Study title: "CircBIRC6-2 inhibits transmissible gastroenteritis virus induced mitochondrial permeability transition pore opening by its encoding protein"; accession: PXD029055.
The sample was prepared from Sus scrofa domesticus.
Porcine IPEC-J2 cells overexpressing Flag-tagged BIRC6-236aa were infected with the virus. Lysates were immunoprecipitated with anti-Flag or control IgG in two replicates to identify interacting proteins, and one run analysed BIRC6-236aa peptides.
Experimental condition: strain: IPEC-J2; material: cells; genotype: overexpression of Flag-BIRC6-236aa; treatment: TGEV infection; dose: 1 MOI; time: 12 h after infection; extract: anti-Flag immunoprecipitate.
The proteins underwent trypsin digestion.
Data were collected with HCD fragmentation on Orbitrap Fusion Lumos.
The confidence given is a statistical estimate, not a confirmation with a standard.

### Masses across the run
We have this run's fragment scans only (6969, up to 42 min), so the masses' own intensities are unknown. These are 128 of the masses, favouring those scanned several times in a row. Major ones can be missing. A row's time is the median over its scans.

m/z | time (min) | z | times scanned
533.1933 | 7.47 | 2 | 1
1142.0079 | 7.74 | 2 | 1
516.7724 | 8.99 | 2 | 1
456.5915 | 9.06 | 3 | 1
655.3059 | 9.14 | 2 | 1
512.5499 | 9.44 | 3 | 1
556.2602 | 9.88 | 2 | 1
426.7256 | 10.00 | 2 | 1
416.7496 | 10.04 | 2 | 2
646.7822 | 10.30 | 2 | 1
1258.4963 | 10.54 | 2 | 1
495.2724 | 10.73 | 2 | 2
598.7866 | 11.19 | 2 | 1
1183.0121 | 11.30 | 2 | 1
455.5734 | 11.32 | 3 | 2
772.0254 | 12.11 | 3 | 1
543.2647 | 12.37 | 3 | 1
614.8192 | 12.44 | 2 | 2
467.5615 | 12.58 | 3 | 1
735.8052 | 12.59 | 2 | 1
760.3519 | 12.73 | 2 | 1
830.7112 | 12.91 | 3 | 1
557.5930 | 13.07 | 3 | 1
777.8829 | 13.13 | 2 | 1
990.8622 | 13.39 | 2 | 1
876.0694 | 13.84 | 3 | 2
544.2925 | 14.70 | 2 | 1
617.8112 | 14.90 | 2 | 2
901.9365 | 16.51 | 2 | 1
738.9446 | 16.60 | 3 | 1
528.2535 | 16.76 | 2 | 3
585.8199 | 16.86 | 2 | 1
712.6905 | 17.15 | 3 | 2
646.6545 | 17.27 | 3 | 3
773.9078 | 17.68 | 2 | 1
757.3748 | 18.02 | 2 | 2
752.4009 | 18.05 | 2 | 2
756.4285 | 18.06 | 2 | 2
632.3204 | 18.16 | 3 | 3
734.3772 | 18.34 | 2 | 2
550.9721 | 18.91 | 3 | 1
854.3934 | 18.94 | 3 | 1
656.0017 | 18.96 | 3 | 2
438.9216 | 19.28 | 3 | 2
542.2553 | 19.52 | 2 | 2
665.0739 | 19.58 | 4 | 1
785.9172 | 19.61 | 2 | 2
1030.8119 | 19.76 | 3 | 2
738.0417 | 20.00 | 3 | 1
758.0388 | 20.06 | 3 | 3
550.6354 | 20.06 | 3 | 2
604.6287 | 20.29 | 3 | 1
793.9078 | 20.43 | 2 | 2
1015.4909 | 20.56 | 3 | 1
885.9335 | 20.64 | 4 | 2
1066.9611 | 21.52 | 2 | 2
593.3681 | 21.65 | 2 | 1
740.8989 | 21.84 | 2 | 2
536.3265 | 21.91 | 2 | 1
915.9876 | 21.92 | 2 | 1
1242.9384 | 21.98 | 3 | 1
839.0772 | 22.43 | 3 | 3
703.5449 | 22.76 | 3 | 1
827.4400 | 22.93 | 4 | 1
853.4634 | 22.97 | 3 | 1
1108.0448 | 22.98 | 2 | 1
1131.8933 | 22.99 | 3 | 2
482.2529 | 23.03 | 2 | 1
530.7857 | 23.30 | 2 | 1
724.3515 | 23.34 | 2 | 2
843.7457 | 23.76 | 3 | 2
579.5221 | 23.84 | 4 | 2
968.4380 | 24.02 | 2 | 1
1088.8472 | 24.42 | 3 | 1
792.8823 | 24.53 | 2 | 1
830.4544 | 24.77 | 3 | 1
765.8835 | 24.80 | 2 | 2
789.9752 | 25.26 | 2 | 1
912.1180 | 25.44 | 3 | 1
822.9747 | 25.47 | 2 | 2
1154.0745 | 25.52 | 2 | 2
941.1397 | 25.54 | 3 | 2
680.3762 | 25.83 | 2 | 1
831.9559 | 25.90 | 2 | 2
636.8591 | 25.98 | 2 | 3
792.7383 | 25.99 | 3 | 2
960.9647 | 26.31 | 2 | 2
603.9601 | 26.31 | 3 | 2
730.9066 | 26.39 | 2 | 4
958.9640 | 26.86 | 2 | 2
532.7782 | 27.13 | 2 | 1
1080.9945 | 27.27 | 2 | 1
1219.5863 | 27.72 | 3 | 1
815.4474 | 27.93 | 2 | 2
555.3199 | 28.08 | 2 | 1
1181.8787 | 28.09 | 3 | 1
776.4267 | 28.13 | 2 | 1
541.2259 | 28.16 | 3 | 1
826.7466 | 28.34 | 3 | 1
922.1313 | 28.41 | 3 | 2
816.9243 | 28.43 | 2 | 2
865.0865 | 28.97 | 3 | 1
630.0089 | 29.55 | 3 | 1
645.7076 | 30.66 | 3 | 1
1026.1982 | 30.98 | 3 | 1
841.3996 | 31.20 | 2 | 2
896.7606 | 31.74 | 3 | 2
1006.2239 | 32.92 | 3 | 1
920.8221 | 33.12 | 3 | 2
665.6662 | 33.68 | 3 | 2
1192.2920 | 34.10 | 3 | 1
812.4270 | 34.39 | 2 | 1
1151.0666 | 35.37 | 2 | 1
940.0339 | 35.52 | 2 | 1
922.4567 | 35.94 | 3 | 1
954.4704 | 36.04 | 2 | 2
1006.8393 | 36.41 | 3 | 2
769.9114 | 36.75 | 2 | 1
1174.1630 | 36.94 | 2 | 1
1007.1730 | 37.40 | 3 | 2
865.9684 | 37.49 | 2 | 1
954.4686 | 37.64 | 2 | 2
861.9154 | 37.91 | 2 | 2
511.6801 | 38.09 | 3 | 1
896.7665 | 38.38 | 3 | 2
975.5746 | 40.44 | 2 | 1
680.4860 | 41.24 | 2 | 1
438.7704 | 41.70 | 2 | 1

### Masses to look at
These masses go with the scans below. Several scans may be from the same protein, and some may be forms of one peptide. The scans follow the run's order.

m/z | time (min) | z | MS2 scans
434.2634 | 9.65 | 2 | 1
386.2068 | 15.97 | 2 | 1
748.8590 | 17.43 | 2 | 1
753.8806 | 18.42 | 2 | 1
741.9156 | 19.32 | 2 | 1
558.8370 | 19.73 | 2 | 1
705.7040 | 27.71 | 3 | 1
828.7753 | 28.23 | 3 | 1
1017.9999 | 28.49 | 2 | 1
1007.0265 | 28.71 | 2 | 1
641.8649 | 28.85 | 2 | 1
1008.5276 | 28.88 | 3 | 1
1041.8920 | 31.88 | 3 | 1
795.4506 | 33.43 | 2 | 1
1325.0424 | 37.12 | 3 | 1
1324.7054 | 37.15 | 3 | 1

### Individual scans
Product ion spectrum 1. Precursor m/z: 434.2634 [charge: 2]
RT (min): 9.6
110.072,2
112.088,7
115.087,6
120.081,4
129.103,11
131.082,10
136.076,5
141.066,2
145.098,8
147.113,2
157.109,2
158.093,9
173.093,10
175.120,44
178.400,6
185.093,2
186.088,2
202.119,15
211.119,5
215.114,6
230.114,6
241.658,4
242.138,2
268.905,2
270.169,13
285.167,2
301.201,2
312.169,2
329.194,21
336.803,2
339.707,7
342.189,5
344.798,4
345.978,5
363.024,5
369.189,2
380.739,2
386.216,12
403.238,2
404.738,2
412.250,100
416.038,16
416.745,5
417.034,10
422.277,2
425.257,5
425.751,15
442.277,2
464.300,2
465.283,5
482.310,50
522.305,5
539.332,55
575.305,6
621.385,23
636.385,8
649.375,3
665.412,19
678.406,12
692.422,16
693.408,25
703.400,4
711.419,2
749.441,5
Marked peaks: none made
Candidates, best first: unidentified

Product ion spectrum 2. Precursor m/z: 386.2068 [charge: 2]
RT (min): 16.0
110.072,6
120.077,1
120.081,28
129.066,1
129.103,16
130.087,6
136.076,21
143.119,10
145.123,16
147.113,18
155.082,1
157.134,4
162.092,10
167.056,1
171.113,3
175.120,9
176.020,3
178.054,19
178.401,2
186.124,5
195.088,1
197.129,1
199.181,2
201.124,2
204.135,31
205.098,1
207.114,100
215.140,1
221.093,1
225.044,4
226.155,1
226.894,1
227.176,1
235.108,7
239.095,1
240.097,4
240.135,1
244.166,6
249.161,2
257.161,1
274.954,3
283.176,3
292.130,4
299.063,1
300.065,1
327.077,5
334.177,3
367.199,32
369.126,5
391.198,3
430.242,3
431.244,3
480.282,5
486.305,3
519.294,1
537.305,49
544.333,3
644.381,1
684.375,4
Marked peaks: 147.113 -> y1 +K | 204.135 -> y2 +G | 367.199 -> y3 +Y | 480.282 -> y4 +L | 537.305 -> y5 +G | 684.375 -> y6 +F | 235.108 -> b2 +SF | 292.130 -> b3 +G | 129.103 -> y1-H2O | 130.087 -> y1-NH3 | 186.124 -> y2-H2O | 334.177 -> y6-NH3 2+ | 207.114 -> a2 | 143.119 -> int(GL-CO) | 171.113 -> int(GL) | 205.098 -> int(FG) | 221.093 -> int(YG) | 391.198 -> int(GLYG) | 120.081 -> F immonium | 136.076 -> Y immonium
Candidates, best first: {"SFGLYGK": "high"}
Source protein: Glutathione S-transferase P (GSTP1, P80031)

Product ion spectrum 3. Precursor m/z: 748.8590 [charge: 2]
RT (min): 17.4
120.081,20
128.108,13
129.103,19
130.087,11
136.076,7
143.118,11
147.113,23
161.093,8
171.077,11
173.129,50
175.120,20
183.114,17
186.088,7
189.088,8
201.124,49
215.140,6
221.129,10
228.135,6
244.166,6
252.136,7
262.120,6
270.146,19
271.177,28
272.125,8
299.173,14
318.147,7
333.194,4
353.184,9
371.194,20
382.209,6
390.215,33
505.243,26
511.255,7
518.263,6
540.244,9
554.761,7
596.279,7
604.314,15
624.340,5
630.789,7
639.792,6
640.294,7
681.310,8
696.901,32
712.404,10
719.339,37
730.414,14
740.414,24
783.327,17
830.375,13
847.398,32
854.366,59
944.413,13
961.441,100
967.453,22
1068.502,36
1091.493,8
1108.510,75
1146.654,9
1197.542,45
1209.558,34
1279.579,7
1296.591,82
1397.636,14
Marked peaks: 147.113 -> y1 +K | 333.194 -> y2 +W | 390.215 -> y3 +G | 505.243 -> y4 +D | 604.314 -> y5 +V | 719.339 -> y6 +D | 847.398 -> y7 +Q | 961.441 -> y8 +N | 1108.510 -> y9 +F | 554.761 -> y9 2+ | 1209.558 -> y10 +T | 1296.591 -> y11 +S | 1397.636 -> y12 +T | 201.124 -> b2 +VT | 129.103 -> y1-H2O | 130.087 -> y1-NH3 | 830.375 -> y7-NH3 | 944.413 -> y8-NH3 | 1091.493 -> y9-NH3 | 596.279 -> y10-H2O 2+ | 639.792 -> y11-H2O 2+ | 183.114 -> b2-H2O | 270.146 -> b3-H2O | 371.194 -> b4-H2O | 518.263 -> b5-H2O | 173.129 -> a2 | 161.093 -> int(TS-CO) | 171.077 -> int(TS-H2O) | 189.088 -> int(TS) | 262.120 -> int(FN) | 272.125 -> int(VDG) | 120.081 -> F immonium | 640.294 -> y11-H2O 2+ iso1
Candidates, best first: {"VTSTFNQDVDGWK": "high"}
Source protein: Laminin subunit gamma-2 (LAMC2, A0A4X1TYB6)

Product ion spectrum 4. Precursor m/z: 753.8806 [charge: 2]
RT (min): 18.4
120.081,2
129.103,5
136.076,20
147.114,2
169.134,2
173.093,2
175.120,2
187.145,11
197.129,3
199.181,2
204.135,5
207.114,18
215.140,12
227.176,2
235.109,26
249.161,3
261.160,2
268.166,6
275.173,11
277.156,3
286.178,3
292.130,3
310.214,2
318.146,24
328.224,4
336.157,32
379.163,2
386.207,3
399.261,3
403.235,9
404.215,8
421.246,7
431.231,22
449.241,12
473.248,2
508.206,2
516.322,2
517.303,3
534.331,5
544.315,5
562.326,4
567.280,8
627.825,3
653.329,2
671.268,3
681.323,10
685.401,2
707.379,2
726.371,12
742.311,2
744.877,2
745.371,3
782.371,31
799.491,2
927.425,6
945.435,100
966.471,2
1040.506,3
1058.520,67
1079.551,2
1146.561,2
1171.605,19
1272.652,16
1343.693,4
Marked peaks: 147.114 -> y1 +K | 204.135 -> y2 +G | 275.173 -> y3 +A | 404.215 -> y4 +E | 567.280 -> y5 +Y | 681.323 -> y6 +N | 782.371 -> y7 +T | 945.435 -> y8 +Y | 1058.520 -> y9 +I | 1171.605 -> y10 +L | 1272.652 -> y11 +T | 1343.693 -> y12 +A | 235.109 -> b2 +YA | 336.157 -> b3 +T | 449.241 -> b4 +L | 562.326 -> b5 +I | 129.103 -> y1-H2O | 386.207 -> y4-H2O | 927.425 -> y8-H2O | 1040.506 -> y9-H2O | 627.825 -> y11-H2O 2+ | 318.146 -> b3-H2O | 431.231 -> b4-H2O | 544.315 -> b5-H2O | 707.379 -> b6-H2O | 207.114 -> a2 | 421.246 -> a4 | 534.331 -> a5 | 744.877 -> parent-H2O 2+ | 745.371 -> parent-NH3 2+ | 173.093 -> int(AT) | 187.145 -> int(TL-CO) | 197.129 -> int(TL-H2O) | 199.181 -> int(LI-CO) | 215.140 -> int(TL) | 227.176 -> int(LI) | 249.161 -> int(IY-CO) | 268.166 -> int(ATL-H2O) | 277.156 -> int(IY) | 286.178 -> int(ATL) | 310.214 -> int(TLI-H2O) | 328.224 -> int(TLI) | 379.163 -> int(YTN) | 399.261 -> int(ATLI) | 508.206 -> int(TNYE) | 136.076 -> Y immonium
Candidates, best first: {"YATLIYTNYEAGK": "high"}
Source protein: Glutathione S-transferase P (GSTP1, P80031)

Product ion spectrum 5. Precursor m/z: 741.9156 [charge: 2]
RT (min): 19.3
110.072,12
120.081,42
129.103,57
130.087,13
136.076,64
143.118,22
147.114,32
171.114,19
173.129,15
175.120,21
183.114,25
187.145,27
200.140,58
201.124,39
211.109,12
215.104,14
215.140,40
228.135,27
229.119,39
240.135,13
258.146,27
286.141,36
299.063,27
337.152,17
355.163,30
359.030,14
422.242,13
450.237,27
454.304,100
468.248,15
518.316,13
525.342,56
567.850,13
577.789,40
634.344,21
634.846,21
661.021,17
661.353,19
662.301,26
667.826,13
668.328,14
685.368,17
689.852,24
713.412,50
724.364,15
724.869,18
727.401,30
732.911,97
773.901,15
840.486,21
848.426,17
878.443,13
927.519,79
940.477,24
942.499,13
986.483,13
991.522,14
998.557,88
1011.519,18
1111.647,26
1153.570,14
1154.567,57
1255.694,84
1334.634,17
Marked peaks: 147.114 -> y1 +K | 454.304 -> y4 +PPL | 525.342 -> y5 +A | 727.401 -> y7 +SD | 840.486 -> y8 +L | 927.519 -> y9 +S | 998.557 -> y10 +A | 1111.647 -> y11 +L | 1255.694 -> y13 +GS | 228.135 -> b2 +QV | 129.103 -> y1-H2O | 130.087 -> y1-NH3 | 211.109 -> b2-NH3 | 355.163 -> b4-NH3 | 468.248 -> b5-NH3 | 940.477 -> b10-H2O | 1011.519 -> b11-H2O | 200.140 -> a2 | 732.911 -> parent-H2O 2+ | 173.129 -> int(SL-CO) | 183.114 -> int(SL-H2O) | 201.124 -> int(SL) | 240.135 -> int(GSL-H2O) | 258.146 -> int(GSL)
Candidates, best first: {"QVGSLASLSDAPPLK": "high"}
Source protein: Centrosomal protein 43 (CEP43, A0A8D1N843)

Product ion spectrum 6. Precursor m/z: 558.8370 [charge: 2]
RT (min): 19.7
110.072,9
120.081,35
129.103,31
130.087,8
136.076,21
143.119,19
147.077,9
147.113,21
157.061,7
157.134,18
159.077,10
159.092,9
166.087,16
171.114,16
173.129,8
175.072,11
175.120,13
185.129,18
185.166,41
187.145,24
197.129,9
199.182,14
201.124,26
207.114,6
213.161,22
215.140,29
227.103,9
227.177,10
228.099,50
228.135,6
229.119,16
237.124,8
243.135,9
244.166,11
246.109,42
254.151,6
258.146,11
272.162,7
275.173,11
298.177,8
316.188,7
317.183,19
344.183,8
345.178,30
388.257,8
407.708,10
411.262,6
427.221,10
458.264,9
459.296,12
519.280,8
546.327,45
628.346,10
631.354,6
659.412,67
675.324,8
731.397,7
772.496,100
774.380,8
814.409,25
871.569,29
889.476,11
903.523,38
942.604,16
Marked peaks: 147.113 -> y1 +K | 275.173 -> y2 +Q | 388.257 -> y3 +L | 459.296 -> y4 +A | 546.327 -> y5 +S | 659.412 -> y6 +L | 772.496 -> y7 +L | 871.569 -> y8 +V | 942.604 -> y9 +A | 175.072 -> b2 +SS | 246.109 -> b3 +A | 345.178 -> b4 +V | 458.264 -> b5 +L | 129.103 -> y1-H2O | 130.087 -> y1-NH3 | 258.146 -> y2-NH3 | 157.061 -> b2-H2O | 228.099 -> b3-H2O | 147.077 -> a2 | 317.183 -> a4 | 143.119 -> int(AV-CO) | 157.134 -> int(AL-CO) | 159.077 -> int(SA) | 171.114 -> int(AV) | 173.129 -> int(LS-CO) | 185.129 -> int(AL) | 185.166 -> int(VL-CO) | 199.182 -> int(LL-CO) | 201.124 -> int(LS) | 213.161 -> int(VL) | 227.177 -> int(LL) | 254.151 -> int(LSA-H2O) | 272.162 -> int(LSA)
Candidates, best first: {"SSAVLLSALQK": "high"}
Source protein: Unconventional myosin-VI (MYO6, Q29122)

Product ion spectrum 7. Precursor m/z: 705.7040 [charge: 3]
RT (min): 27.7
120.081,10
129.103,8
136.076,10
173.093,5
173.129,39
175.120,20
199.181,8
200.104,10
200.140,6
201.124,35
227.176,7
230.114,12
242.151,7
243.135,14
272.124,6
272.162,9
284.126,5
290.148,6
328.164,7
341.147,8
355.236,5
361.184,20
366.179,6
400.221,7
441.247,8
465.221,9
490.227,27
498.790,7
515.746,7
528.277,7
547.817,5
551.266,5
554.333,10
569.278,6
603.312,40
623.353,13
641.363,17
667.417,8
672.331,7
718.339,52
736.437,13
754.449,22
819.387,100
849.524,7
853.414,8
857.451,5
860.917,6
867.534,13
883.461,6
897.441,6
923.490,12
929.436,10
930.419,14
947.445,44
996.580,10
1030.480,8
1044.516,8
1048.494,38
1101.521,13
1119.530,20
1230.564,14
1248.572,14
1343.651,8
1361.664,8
Marked peaks: 175.120 -> y1 +R | 290.148 -> y2 +D | 361.184 -> y3 +A | 490.227 -> y4 +E | 603.312 -> y5 +L | 718.339 -> y6 +D | 819.387 -> y7 +T | 947.445 -> y8 +Q | 1048.494 -> y9 +T | 1119.530 -> y10 +A | 1248.572 -> y11 +E | 1361.664 -> y12 +L | 201.124 -> b2 +SL | 272.162 -> b3 +A | 400.221 -> b4 +Q | 528.277 -> b5 +Q | 641.363 -> b6 +L | 754.449 -> b7 +L | 867.534 -> b8 +L | 996.580 -> b9 +E | 929.436 -> y8-H2O | 930.419 -> y8-NH3 | 465.221 -> y8-H2O 2+ | 1030.480 -> y9-H2O | 515.746 -> y9-H2O 2+ | 1101.521 -> y10-H2O | 551.266 -> y10-H2O 2+ | 1230.564 -> y11-H2O | 1343.651 -> y12-H2O | 672.331 -> y12-H2O 2+ | 623.353 -> b6-H2O | 736.437 -> b7-H2O | 849.524 -> b8-H2O | 173.129 -> a2 | 173.093 -> int(AT) | 199.181 -> int(LL-CO) | 200.104 -> int(AQ) | 227.176 -> int(LL) | 230.114 -> int(TQ) | 242.151 -> int(QL) | 243.135 -> int(LE) | 328.164 -> int(AQQ) | 355.236 -> int(QLL) | 441.247 -> int(LAQQ)
Candidates, best first: {"SLAQQLLLEATQTDLEADR": "high"}
Source protein: Laminin subunit gamma-2 (LAMC2, A0A4X1TYB6)

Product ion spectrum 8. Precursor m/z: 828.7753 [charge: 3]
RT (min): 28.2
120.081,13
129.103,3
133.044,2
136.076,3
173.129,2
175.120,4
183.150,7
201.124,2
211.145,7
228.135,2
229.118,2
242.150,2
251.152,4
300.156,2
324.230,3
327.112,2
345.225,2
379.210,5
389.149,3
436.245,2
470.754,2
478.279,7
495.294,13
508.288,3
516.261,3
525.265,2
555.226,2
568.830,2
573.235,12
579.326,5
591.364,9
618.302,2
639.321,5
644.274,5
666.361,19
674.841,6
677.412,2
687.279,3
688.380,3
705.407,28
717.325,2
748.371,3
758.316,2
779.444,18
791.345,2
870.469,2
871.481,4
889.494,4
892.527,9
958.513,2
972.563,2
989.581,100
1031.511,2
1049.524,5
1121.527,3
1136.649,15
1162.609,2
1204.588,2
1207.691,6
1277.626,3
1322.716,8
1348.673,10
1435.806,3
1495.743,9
Marked peaks: 175.120 -> y1 +R | 345.225 -> y3 +VA | 508.288 -> y4 +Y | 579.326 -> y5 +A | 666.361 -> y6 +S | 779.444 -> y7 +L | 892.527 -> y8 +L | 989.581 -> y9 +P | 495.294 -> y9 2+ | 1136.649 -> y10 +F | 568.830 -> y10 2+ | 1207.691 -> y11 +A | 1322.716 -> y12 +D | 1435.806 -> y13 +L | 251.152 -> b2 +IH | 379.210 -> b3 +Q | 478.279 -> b4 +V | 591.364 -> b5 +L | 705.407 -> b6 +N | 889.494 -> b8 +PS | 1049.524 -> b9 +C[Carbamidomethyl] | 525.265 -> b9 2+ | 1162.609 -> b10 +L | 1277.626 -> b11 +D | 639.321 -> b11 2+ | 1348.673 -> b12 +A | 674.841 -> b12 2+ | 1495.743 -> b13 +F | 748.371 -> b13 2+ | 972.563 -> y9-NH3 | 688.380 -> b6-NH3 | 871.481 -> b8-H2O | 436.245 -> b8-H2O 2+ | 1031.511 -> b9-H2O | 516.261 -> b9-H2O 2+ | 677.412 -> a6 | 173.129 -> int(LS-CO) | 183.150 -> int(PL-CO) | 201.124 -> int(LS) | 211.145 -> int(PL) | 228.135 -> int(QV) | 229.118 -> int(LD) | 300.156 -> int(LDA) | 324.230 -> int(PLL) | 389.149 -> int(C[Carbamidomethyl]LD) | 573.235 -> int(PSC[Carbamidomethyl]LD) | 644.274 -> int(PSC[Carbamidomethyl]LDA) | 120.081 -> F immonium | 133.044 -> C(cam) immonium | 136.076 -> Y immonium
Candidates, best first: {"IHQVLNPSC[Carbamidomethyl]LDAFPLLSAYVAR": "high"}
Source protein: Glutathione S-transferase P (GSTP1, P80031)

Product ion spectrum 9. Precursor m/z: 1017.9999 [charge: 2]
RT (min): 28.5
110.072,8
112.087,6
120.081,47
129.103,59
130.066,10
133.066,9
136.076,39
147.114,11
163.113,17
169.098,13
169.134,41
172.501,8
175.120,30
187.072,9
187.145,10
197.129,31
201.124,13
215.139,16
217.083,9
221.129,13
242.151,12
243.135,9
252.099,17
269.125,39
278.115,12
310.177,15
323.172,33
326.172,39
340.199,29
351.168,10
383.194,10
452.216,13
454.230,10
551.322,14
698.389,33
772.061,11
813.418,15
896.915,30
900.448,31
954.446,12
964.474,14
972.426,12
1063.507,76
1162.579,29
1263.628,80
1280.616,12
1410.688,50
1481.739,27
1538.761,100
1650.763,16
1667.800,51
Marked peaks: 147.114 -> y1 +K | 310.177 -> y2 +Y | 551.322 -> y4 +LQ | 698.389 -> y5 +F | 813.418 -> y6 +D | 900.448 -> y7 +S | 1063.507 -> y8 +Y | 1162.579 -> y9 +V | 1263.628 -> y10 +T | 1410.688 -> y11 +F | 1481.739 -> y12 +A | 1538.761 -> y13 +G | 1667.800 -> y14 +E | 269.125 -> b3 +NGP | 129.103 -> y1-H2O | 1650.763 -> y14-NH3 | 252.099 -> b3-NH3 | 351.168 -> b4-NH3 | 169.134 -> int(PV-CO) | 187.072 -> int(EG) | 197.129 -> int(PV) | 201.124 -> int(TV) | 242.151 -> int(LQ) | 326.172 -> int(PVE) | 383.194 -> int(GPVE) | 454.230 -> int(PVEGA) | 120.081 -> F immonium | 136.076 -> Y immonium
Candidates, best first: {"NGPVEGAFTVYSDFLQYK": "high"}
Source protein: Cathepsin B (CTSB, A1E295)

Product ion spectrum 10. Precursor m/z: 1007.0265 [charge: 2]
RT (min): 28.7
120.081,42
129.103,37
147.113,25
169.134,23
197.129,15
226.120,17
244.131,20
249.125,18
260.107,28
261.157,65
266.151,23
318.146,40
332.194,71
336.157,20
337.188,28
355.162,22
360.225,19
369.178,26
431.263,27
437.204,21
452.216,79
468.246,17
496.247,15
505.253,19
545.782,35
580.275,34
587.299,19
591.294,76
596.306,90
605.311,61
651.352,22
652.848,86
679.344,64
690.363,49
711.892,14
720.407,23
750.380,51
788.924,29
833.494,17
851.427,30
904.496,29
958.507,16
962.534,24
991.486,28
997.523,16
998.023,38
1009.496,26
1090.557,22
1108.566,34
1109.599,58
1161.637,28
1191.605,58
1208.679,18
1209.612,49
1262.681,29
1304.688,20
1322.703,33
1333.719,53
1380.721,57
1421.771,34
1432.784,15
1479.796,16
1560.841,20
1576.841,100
Marked peaks: 147.113 -> y1 +K | 360.225 -> y3 +NV | 720.407 -> y6 +NFV | 833.494 -> y7 +L | 962.534 -> y8 +E | 1109.599 -> y9 +F | 1208.679 -> y10 +V | 1380.721 -> y12 +GD | 1479.796 -> y13 +V | 1576.841 -> y14 +P | 788.924 -> y14 2+ | 336.157 -> b3 +TSF | 437.204 -> b4 +T | 129.103 -> y1-H2O | 318.146 -> b3-H2O | 998.023 -> parent-H2O 2+ | 369.178 -> int(PVGD) | 468.246 -> int(PVGDV) | 120.081 -> F immonium
Candidates, best first: {"TSFTPVGDVFELNFVNVK": "fairly high", "TSFTPVGDVFELNFVVNK": "very low"}
Two adjacent residues could be the other way round.
Source protein: Dolichyl-diphosphooligosaccharide--protein glycosyltransferase subunit 2 (RPN2, Q9GL01)

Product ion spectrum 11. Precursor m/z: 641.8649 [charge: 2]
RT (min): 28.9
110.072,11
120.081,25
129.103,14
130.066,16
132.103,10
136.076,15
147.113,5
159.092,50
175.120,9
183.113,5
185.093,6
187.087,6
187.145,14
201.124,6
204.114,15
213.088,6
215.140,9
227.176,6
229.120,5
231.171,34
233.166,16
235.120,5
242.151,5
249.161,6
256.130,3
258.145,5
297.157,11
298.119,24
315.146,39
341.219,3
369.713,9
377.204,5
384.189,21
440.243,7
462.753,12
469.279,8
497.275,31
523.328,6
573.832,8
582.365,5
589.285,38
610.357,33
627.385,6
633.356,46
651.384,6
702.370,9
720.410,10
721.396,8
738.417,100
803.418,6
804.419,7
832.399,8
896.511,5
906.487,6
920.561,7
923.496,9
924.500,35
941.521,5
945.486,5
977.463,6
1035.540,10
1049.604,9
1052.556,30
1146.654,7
Marked peaks: none made
Candidates, best first: none found

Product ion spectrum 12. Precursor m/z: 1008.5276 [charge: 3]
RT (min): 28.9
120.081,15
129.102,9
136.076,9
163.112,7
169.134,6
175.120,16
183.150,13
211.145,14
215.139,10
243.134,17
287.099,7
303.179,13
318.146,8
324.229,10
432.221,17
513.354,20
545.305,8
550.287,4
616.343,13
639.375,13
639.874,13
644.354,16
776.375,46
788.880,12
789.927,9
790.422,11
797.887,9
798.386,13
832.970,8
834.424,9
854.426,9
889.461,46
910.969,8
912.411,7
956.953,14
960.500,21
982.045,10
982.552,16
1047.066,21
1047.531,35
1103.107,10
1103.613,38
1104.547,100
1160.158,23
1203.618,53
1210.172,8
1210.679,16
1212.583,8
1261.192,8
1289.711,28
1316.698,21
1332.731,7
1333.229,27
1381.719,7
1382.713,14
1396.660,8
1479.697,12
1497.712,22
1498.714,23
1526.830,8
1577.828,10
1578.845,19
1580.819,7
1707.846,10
Marked peaks: 175.120 -> y1 +R | 303.179 -> y2 +Q | 432.221 -> y3 +E | 545.305 -> y4 +L | 616.343 -> y5 +A | 776.375 -> y6 +C[Carbamidomethyl] | 889.461 -> y7 +L | 960.500 -> y8 +A | 1047.531 -> y9 +S | 1104.547 -> y10 +G | 1203.618 -> y11 +V | 1316.698 -> y12 +I | 1526.830 -> y14 +PI | 243.134 -> b2 +EL | 1396.660 -> b12 | 1497.712 -> b13 +T | 797.887 -> b14 2+ +P | 1707.846 -> b15 +I | 854.426 -> b15 2+ | 910.969 -> b16 2+ +I | 1382.713 -> y25-NH3 2+ | 1479.697 -> b13-H2O | 788.880 -> b14-H2O 2+ | 215.139 -> a2 | 183.150 -> int(PI-CO) | 211.145 -> int(PI) | 324.229 -> int(PII) | 120.081 -> F immonium | 136.076 -> Y immonium | 798.386 -> b14 2+ iso1 | 1498.714 -> b13 iso1
Candidates, best first: {"ELLTEFGYKGEETPIIVGSALC[Carbamidomethyl]ALEQR": "high"}
Source protein: Elongation factor Tu (A0A4X1UAP2)

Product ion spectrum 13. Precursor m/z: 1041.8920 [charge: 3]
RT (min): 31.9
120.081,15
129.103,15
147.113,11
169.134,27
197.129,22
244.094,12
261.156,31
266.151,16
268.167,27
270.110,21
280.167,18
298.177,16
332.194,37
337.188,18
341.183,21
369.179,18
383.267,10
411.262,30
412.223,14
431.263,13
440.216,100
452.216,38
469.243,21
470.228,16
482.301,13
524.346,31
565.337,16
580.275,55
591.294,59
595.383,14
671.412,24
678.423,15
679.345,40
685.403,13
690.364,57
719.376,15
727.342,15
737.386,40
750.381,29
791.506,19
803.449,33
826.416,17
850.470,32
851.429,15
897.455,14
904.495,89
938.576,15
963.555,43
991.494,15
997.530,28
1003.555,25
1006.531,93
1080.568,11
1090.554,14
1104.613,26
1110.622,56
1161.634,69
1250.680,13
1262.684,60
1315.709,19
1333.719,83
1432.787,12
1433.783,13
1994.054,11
Marked peaks: none made
Candidates, best first: no confident match

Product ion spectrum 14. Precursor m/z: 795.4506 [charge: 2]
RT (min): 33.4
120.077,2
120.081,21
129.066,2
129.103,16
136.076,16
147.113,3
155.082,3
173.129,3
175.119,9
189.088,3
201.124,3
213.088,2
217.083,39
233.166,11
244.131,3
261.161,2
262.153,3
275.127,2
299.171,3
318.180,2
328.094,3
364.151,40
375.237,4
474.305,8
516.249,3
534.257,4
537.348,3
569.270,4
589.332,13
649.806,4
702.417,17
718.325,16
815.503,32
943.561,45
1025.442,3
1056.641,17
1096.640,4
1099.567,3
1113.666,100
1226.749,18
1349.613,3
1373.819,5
Marked peaks: 175.119 -> y1 +R | 262.153 -> y2 +S | 375.237 -> y3 +L | 474.305 -> y4 +V | 589.332 -> y5 +D | 702.417 -> y6 +L | 815.503 -> y7 +L | 943.561 -> y8 +Q | 1056.641 -> y9 +L | 1113.666 -> y10 +G | 1226.749 -> y11 +I | 1373.819 -> y12 +F | 217.083 -> b2 +SE | 364.151 -> b3 +F | 534.257 -> b5 +IG | 1096.640 -> y10-NH3 | 516.249 -> b5-H2O | 1099.567 -> b10-NH3 | 189.088 -> a2 | 173.129 -> int(LS-CO) | 201.124 -> int(LS) | 233.166 -> int(FI-CO) | 261.161 -> int(FI) | 299.171 -> int(GLQ) | 318.180 -> int(FIG) | 120.081 -> F immonium
Candidates, best first: {"SEFIGLQLLDVLSR": "high"}
Source protein: GBD/FH3 domain-containing protein (A0A8D0XN23)

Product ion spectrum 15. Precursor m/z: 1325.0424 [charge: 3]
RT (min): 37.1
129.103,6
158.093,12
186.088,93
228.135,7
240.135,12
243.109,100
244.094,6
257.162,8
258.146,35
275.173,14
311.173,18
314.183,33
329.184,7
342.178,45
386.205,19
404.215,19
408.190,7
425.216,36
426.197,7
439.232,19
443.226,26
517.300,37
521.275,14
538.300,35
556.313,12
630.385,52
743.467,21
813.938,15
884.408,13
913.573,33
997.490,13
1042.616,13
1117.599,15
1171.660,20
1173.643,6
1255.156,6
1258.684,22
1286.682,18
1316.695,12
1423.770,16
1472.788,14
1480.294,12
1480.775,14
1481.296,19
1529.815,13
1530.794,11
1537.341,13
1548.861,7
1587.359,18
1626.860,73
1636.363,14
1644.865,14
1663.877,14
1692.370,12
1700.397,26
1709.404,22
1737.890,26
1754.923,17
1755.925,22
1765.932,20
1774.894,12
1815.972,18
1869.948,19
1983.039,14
Marked peaks: 275.173 -> y2 +QK | 404.215 -> y3 +E | 517.300 -> y4 +L | 630.385 -> y5 +L | 743.467 -> y6 +I | 913.573 -> y8 +GL | 1042.616 -> y9 +E | 1171.660 -> y10 +E | 1286.682 -> y11 +D | 1472.788 -> y13 +SV | 1529.815 -> y14 +G | 813.938 -> y15 2+ +P | 1754.923 -> y16 +Q | 1869.948 -> y17 +D | 1983.039 -> y18 +I | 1173.643 -> y21 2+ +LHL | 1258.684 -> y23 2+ +GI | 1480.294 -> y27 2+ | 1587.359 -> y29 2+ +TL | 1644.865 -> y30 2+ +D | 1815.972 -> y33 2+ +TIQ | 186.088 -> b2 +NA | 243.109 -> b3 +G | 342.178 -> b4 +V | 443.226 -> b5 +T | 556.313 -> b6 +I | 129.103 -> y1-H2O | 257.162 -> y2-H2O | 258.146 -> y2-NH3 | 386.205 -> y3-H2O | 1737.890 -> y16-NH3 | 1636.363 -> y30-NH3 2+ | 1700.397 -> y31-NH3 2+ | 425.216 -> b5-H2O | 426.197 -> b5-NH3 | 538.300 -> b6-H2O | 158.093 -> a2 | 314.183 -> a4 | 228.135 -> int(LN) | 244.094 -> int(QD) | 311.173 -> int(TLN-H2O) | 329.184 -> int(TLN) | 1755.925 -> y16 iso1
Candidates, best first: {"NAGVTIQDTLNTLDGILHLIDQPGSVDEEGLILLEQK at M+1": "medium", "NAGVTIQ[Deamidated]DTLNTLDGILHLIDQPGSVDEEGLILLEQK": "very low"}
The 1 Da shift has two readings: isotope or deamidation.
Source protein: Laminin subunit gamma-2 (LAMC2, A0A4X1TYB6)

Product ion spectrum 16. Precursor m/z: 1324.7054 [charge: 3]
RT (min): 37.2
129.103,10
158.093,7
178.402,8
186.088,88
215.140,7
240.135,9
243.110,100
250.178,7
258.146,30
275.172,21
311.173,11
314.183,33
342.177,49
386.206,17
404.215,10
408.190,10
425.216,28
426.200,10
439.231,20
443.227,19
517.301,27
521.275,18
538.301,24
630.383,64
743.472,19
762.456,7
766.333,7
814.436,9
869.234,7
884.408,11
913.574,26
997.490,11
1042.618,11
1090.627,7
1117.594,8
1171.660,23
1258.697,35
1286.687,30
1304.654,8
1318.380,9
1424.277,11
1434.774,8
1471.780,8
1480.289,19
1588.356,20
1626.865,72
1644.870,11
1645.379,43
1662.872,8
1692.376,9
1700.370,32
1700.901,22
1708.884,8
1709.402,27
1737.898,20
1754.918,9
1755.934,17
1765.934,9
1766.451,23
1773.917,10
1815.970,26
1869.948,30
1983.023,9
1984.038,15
Marked peaks: 275.172 -> y2 +QK | 404.215 -> y3 +E | 517.301 -> y4 +L | 630.383 -> y5 +L | 743.472 -> y6 +I | 913.574 -> y8 +GL | 1042.618 -> y9 +E | 1171.660 -> y10 +E | 1286.687 -> y11 +D | 1754.918 -> y16 | 1869.948 -> y17 +D | 1983.023 -> y18 +I | 1258.697 -> y23 2+ | 1480.289 -> y27 2+ | 1644.870 -> y30 2+ +DTL | 1708.884 -> y31 2+ +Q | 1815.970 -> y33 2+ +TI | 186.088 -> b2 +NA | 243.110 -> b3 +G | 342.177 -> b4 +V | 443.227 -> b5 +T | 129.103 -> y1-H2O | 258.146 -> y2-NH3 | 386.206 -> y3-H2O | 1737.898 -> y16-NH3 | 1471.780 -> y27-NH3 2+ | 425.216 -> b5-H2O | 426.200 -> b5-NH3 | 538.301 -> b6-H2O | 1662.872 -> b32-H2O 2+ | 158.093 -> a2 | 314.183 -> a4 | 215.140 -> int(TI) | 1755.934 -> y16 iso1 | 1984.038 -> y18 iso1
Candidates, best first: {"NAGVTIQDTLNTLDGILHLIDQPGSVDEEGLILLEQK": "high"}
Source protein: Laminin subunit gamma-2 (LAMC2, A0A4X1TYB6)

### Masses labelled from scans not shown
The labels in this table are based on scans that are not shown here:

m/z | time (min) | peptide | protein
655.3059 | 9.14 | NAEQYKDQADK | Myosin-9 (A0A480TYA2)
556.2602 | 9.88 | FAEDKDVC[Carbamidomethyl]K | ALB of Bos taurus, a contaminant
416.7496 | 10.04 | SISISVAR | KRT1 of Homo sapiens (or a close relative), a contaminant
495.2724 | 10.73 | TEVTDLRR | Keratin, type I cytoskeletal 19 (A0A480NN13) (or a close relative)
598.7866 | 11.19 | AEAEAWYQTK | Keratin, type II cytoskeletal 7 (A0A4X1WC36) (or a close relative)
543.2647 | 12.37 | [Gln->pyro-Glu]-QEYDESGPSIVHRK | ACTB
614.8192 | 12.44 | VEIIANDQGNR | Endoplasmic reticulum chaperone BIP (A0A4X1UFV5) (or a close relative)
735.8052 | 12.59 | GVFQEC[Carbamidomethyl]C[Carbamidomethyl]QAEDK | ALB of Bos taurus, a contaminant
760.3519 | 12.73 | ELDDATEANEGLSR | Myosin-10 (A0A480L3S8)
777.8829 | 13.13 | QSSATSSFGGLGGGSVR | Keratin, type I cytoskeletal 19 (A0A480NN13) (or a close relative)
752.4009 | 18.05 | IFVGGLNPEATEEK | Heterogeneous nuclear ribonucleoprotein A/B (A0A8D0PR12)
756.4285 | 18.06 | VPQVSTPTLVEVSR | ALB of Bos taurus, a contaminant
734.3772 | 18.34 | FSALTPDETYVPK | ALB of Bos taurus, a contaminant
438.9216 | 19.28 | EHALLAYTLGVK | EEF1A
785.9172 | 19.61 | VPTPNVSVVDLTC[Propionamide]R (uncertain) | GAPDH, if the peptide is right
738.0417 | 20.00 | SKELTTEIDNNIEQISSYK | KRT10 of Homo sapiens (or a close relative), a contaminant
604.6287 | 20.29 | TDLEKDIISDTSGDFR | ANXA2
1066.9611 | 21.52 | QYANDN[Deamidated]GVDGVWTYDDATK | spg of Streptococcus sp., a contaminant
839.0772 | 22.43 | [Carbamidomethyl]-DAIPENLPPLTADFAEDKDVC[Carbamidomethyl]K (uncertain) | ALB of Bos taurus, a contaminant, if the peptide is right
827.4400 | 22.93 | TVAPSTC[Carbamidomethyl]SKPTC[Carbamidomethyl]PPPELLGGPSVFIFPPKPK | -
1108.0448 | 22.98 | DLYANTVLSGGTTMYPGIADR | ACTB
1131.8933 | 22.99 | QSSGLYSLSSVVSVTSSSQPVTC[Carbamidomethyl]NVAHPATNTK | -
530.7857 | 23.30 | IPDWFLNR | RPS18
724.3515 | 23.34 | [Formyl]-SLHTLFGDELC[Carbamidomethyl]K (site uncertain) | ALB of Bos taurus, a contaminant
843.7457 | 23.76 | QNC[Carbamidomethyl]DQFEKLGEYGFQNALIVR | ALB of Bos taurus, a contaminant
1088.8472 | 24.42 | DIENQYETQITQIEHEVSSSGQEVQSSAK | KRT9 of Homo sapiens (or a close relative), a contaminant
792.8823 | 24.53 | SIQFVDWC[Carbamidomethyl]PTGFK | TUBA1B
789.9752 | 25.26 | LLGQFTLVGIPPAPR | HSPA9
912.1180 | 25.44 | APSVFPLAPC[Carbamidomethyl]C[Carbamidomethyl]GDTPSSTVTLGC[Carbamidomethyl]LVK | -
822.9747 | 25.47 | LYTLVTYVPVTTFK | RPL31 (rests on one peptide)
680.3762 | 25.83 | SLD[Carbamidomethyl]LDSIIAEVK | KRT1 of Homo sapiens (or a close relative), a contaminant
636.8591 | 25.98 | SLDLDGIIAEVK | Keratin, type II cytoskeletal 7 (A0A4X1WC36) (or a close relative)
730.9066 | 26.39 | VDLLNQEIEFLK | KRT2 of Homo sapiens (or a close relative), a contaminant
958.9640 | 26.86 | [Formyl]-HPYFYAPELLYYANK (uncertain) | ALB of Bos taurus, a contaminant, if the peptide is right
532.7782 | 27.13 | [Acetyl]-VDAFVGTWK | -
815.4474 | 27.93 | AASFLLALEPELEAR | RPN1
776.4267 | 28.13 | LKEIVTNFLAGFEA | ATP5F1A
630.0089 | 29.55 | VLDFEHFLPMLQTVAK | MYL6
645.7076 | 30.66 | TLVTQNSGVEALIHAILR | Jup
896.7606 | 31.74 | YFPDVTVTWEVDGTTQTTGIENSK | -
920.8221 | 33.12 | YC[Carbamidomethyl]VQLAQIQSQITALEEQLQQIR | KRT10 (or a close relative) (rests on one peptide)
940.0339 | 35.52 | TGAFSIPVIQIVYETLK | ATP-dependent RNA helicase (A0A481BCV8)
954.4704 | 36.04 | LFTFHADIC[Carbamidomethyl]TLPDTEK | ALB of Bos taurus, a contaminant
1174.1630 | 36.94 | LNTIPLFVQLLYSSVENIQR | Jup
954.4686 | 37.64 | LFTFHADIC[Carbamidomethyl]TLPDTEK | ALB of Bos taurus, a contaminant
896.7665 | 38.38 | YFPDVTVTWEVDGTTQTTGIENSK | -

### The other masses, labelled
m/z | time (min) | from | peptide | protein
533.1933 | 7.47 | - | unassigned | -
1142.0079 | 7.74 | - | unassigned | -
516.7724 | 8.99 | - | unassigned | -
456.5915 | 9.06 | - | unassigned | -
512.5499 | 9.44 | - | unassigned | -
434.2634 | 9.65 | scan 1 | unassigned | -
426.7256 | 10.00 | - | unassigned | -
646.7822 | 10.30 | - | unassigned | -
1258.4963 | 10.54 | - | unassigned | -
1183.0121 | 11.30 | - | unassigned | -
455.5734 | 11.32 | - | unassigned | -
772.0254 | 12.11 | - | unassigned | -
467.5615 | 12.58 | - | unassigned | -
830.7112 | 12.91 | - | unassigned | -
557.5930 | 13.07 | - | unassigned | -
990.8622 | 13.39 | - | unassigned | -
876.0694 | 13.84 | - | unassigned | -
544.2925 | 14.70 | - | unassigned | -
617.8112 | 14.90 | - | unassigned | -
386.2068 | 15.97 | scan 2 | SFGLYGK | GSTP1
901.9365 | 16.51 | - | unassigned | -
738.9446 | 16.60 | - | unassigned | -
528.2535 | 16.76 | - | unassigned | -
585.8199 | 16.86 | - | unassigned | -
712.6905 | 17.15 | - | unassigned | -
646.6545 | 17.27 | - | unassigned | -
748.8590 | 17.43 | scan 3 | VTSTFNQDVDGWK | LAMC2
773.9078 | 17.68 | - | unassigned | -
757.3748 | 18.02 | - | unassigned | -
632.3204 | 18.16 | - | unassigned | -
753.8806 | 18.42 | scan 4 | YATLIYTNYEAGK | GSTP1
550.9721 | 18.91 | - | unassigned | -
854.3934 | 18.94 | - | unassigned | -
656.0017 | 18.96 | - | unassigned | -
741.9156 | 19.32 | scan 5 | QVGSLASLSDAPPLK | CEP43
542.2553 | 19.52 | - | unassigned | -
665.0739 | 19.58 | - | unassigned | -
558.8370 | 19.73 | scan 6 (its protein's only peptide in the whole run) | SSAVLLSALQK | MYO6 (rests on one peptide)
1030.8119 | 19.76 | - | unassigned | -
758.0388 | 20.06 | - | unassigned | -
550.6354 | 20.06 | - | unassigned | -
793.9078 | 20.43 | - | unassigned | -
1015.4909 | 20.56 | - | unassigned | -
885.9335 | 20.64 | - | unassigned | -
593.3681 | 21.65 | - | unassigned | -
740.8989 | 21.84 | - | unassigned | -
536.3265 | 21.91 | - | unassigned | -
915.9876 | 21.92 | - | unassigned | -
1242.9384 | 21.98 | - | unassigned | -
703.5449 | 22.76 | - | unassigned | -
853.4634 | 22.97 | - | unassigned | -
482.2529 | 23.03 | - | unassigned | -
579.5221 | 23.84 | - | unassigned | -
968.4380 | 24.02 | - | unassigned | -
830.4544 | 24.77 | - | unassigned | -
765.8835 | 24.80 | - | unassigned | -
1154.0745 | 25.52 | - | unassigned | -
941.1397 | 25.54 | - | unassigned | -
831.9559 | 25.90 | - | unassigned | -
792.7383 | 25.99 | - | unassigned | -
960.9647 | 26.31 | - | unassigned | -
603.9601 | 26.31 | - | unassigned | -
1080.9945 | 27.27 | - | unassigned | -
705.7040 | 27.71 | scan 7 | SLAQQLLLEATQTDLEADR | LAMC2
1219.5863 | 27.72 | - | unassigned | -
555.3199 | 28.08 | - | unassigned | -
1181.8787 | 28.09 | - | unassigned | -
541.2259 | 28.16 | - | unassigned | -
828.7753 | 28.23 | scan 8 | IHQVLNPSC[Carbamidomethyl]LDAFPLLSAYVAR | GSTP1
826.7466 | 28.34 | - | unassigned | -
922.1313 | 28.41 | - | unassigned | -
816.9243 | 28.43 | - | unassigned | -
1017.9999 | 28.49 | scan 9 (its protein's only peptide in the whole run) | NGPVEGAFTVYSDFLQYK | CTSB (rests on one peptide)
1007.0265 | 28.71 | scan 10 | TSFTPVGDVFELNFVNVK | RPN2
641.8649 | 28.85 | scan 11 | unassigned | -
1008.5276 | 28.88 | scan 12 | ELLTEFGYKGEETPIIVGSALC[Carbamidomethyl]ALEQR | Elongation factor Tu (A0A4X1UAP2)
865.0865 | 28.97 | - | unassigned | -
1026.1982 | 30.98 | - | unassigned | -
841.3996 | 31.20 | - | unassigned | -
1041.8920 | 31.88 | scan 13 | unassigned | -
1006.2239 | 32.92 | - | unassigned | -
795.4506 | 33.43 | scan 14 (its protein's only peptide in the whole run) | SEFIGLQLLDVLSR | GBD/FH3 domain-containing protein (A0A8D0XN23) (rests on one peptide)
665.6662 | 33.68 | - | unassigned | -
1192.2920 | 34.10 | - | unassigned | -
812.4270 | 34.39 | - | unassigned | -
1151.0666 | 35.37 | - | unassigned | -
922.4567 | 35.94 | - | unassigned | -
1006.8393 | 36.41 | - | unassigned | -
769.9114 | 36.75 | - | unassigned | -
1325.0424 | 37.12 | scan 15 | NAGVTIQDTLNTLDGILHLIDQPGSVDEEGLILLEQK at M+1 (uncertain) | LAMC2
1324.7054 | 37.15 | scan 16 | NAGVTIQDTLNTLDGILHLIDQPGSVDEEGLILLEQK | LAMC2
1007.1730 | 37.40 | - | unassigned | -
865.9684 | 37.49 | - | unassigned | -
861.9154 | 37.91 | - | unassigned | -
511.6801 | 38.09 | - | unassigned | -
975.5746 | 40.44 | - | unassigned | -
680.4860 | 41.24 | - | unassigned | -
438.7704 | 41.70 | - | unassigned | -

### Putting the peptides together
- Scans 2, 4 and 8: 3 peptides of Glutathione S-transferase P (GSTP1, P80031). These scans cover residues 73-79, 101-113 and 159-180 of its 207 residues.
- Scans 3, 7, 15 and 16: 3 peptides of Laminin subunit gamma-2 (LAMC2, A0A4X1TYB6). These scans cover residues 207-219, 824-842 and 1088-1124 of its 1191 residues.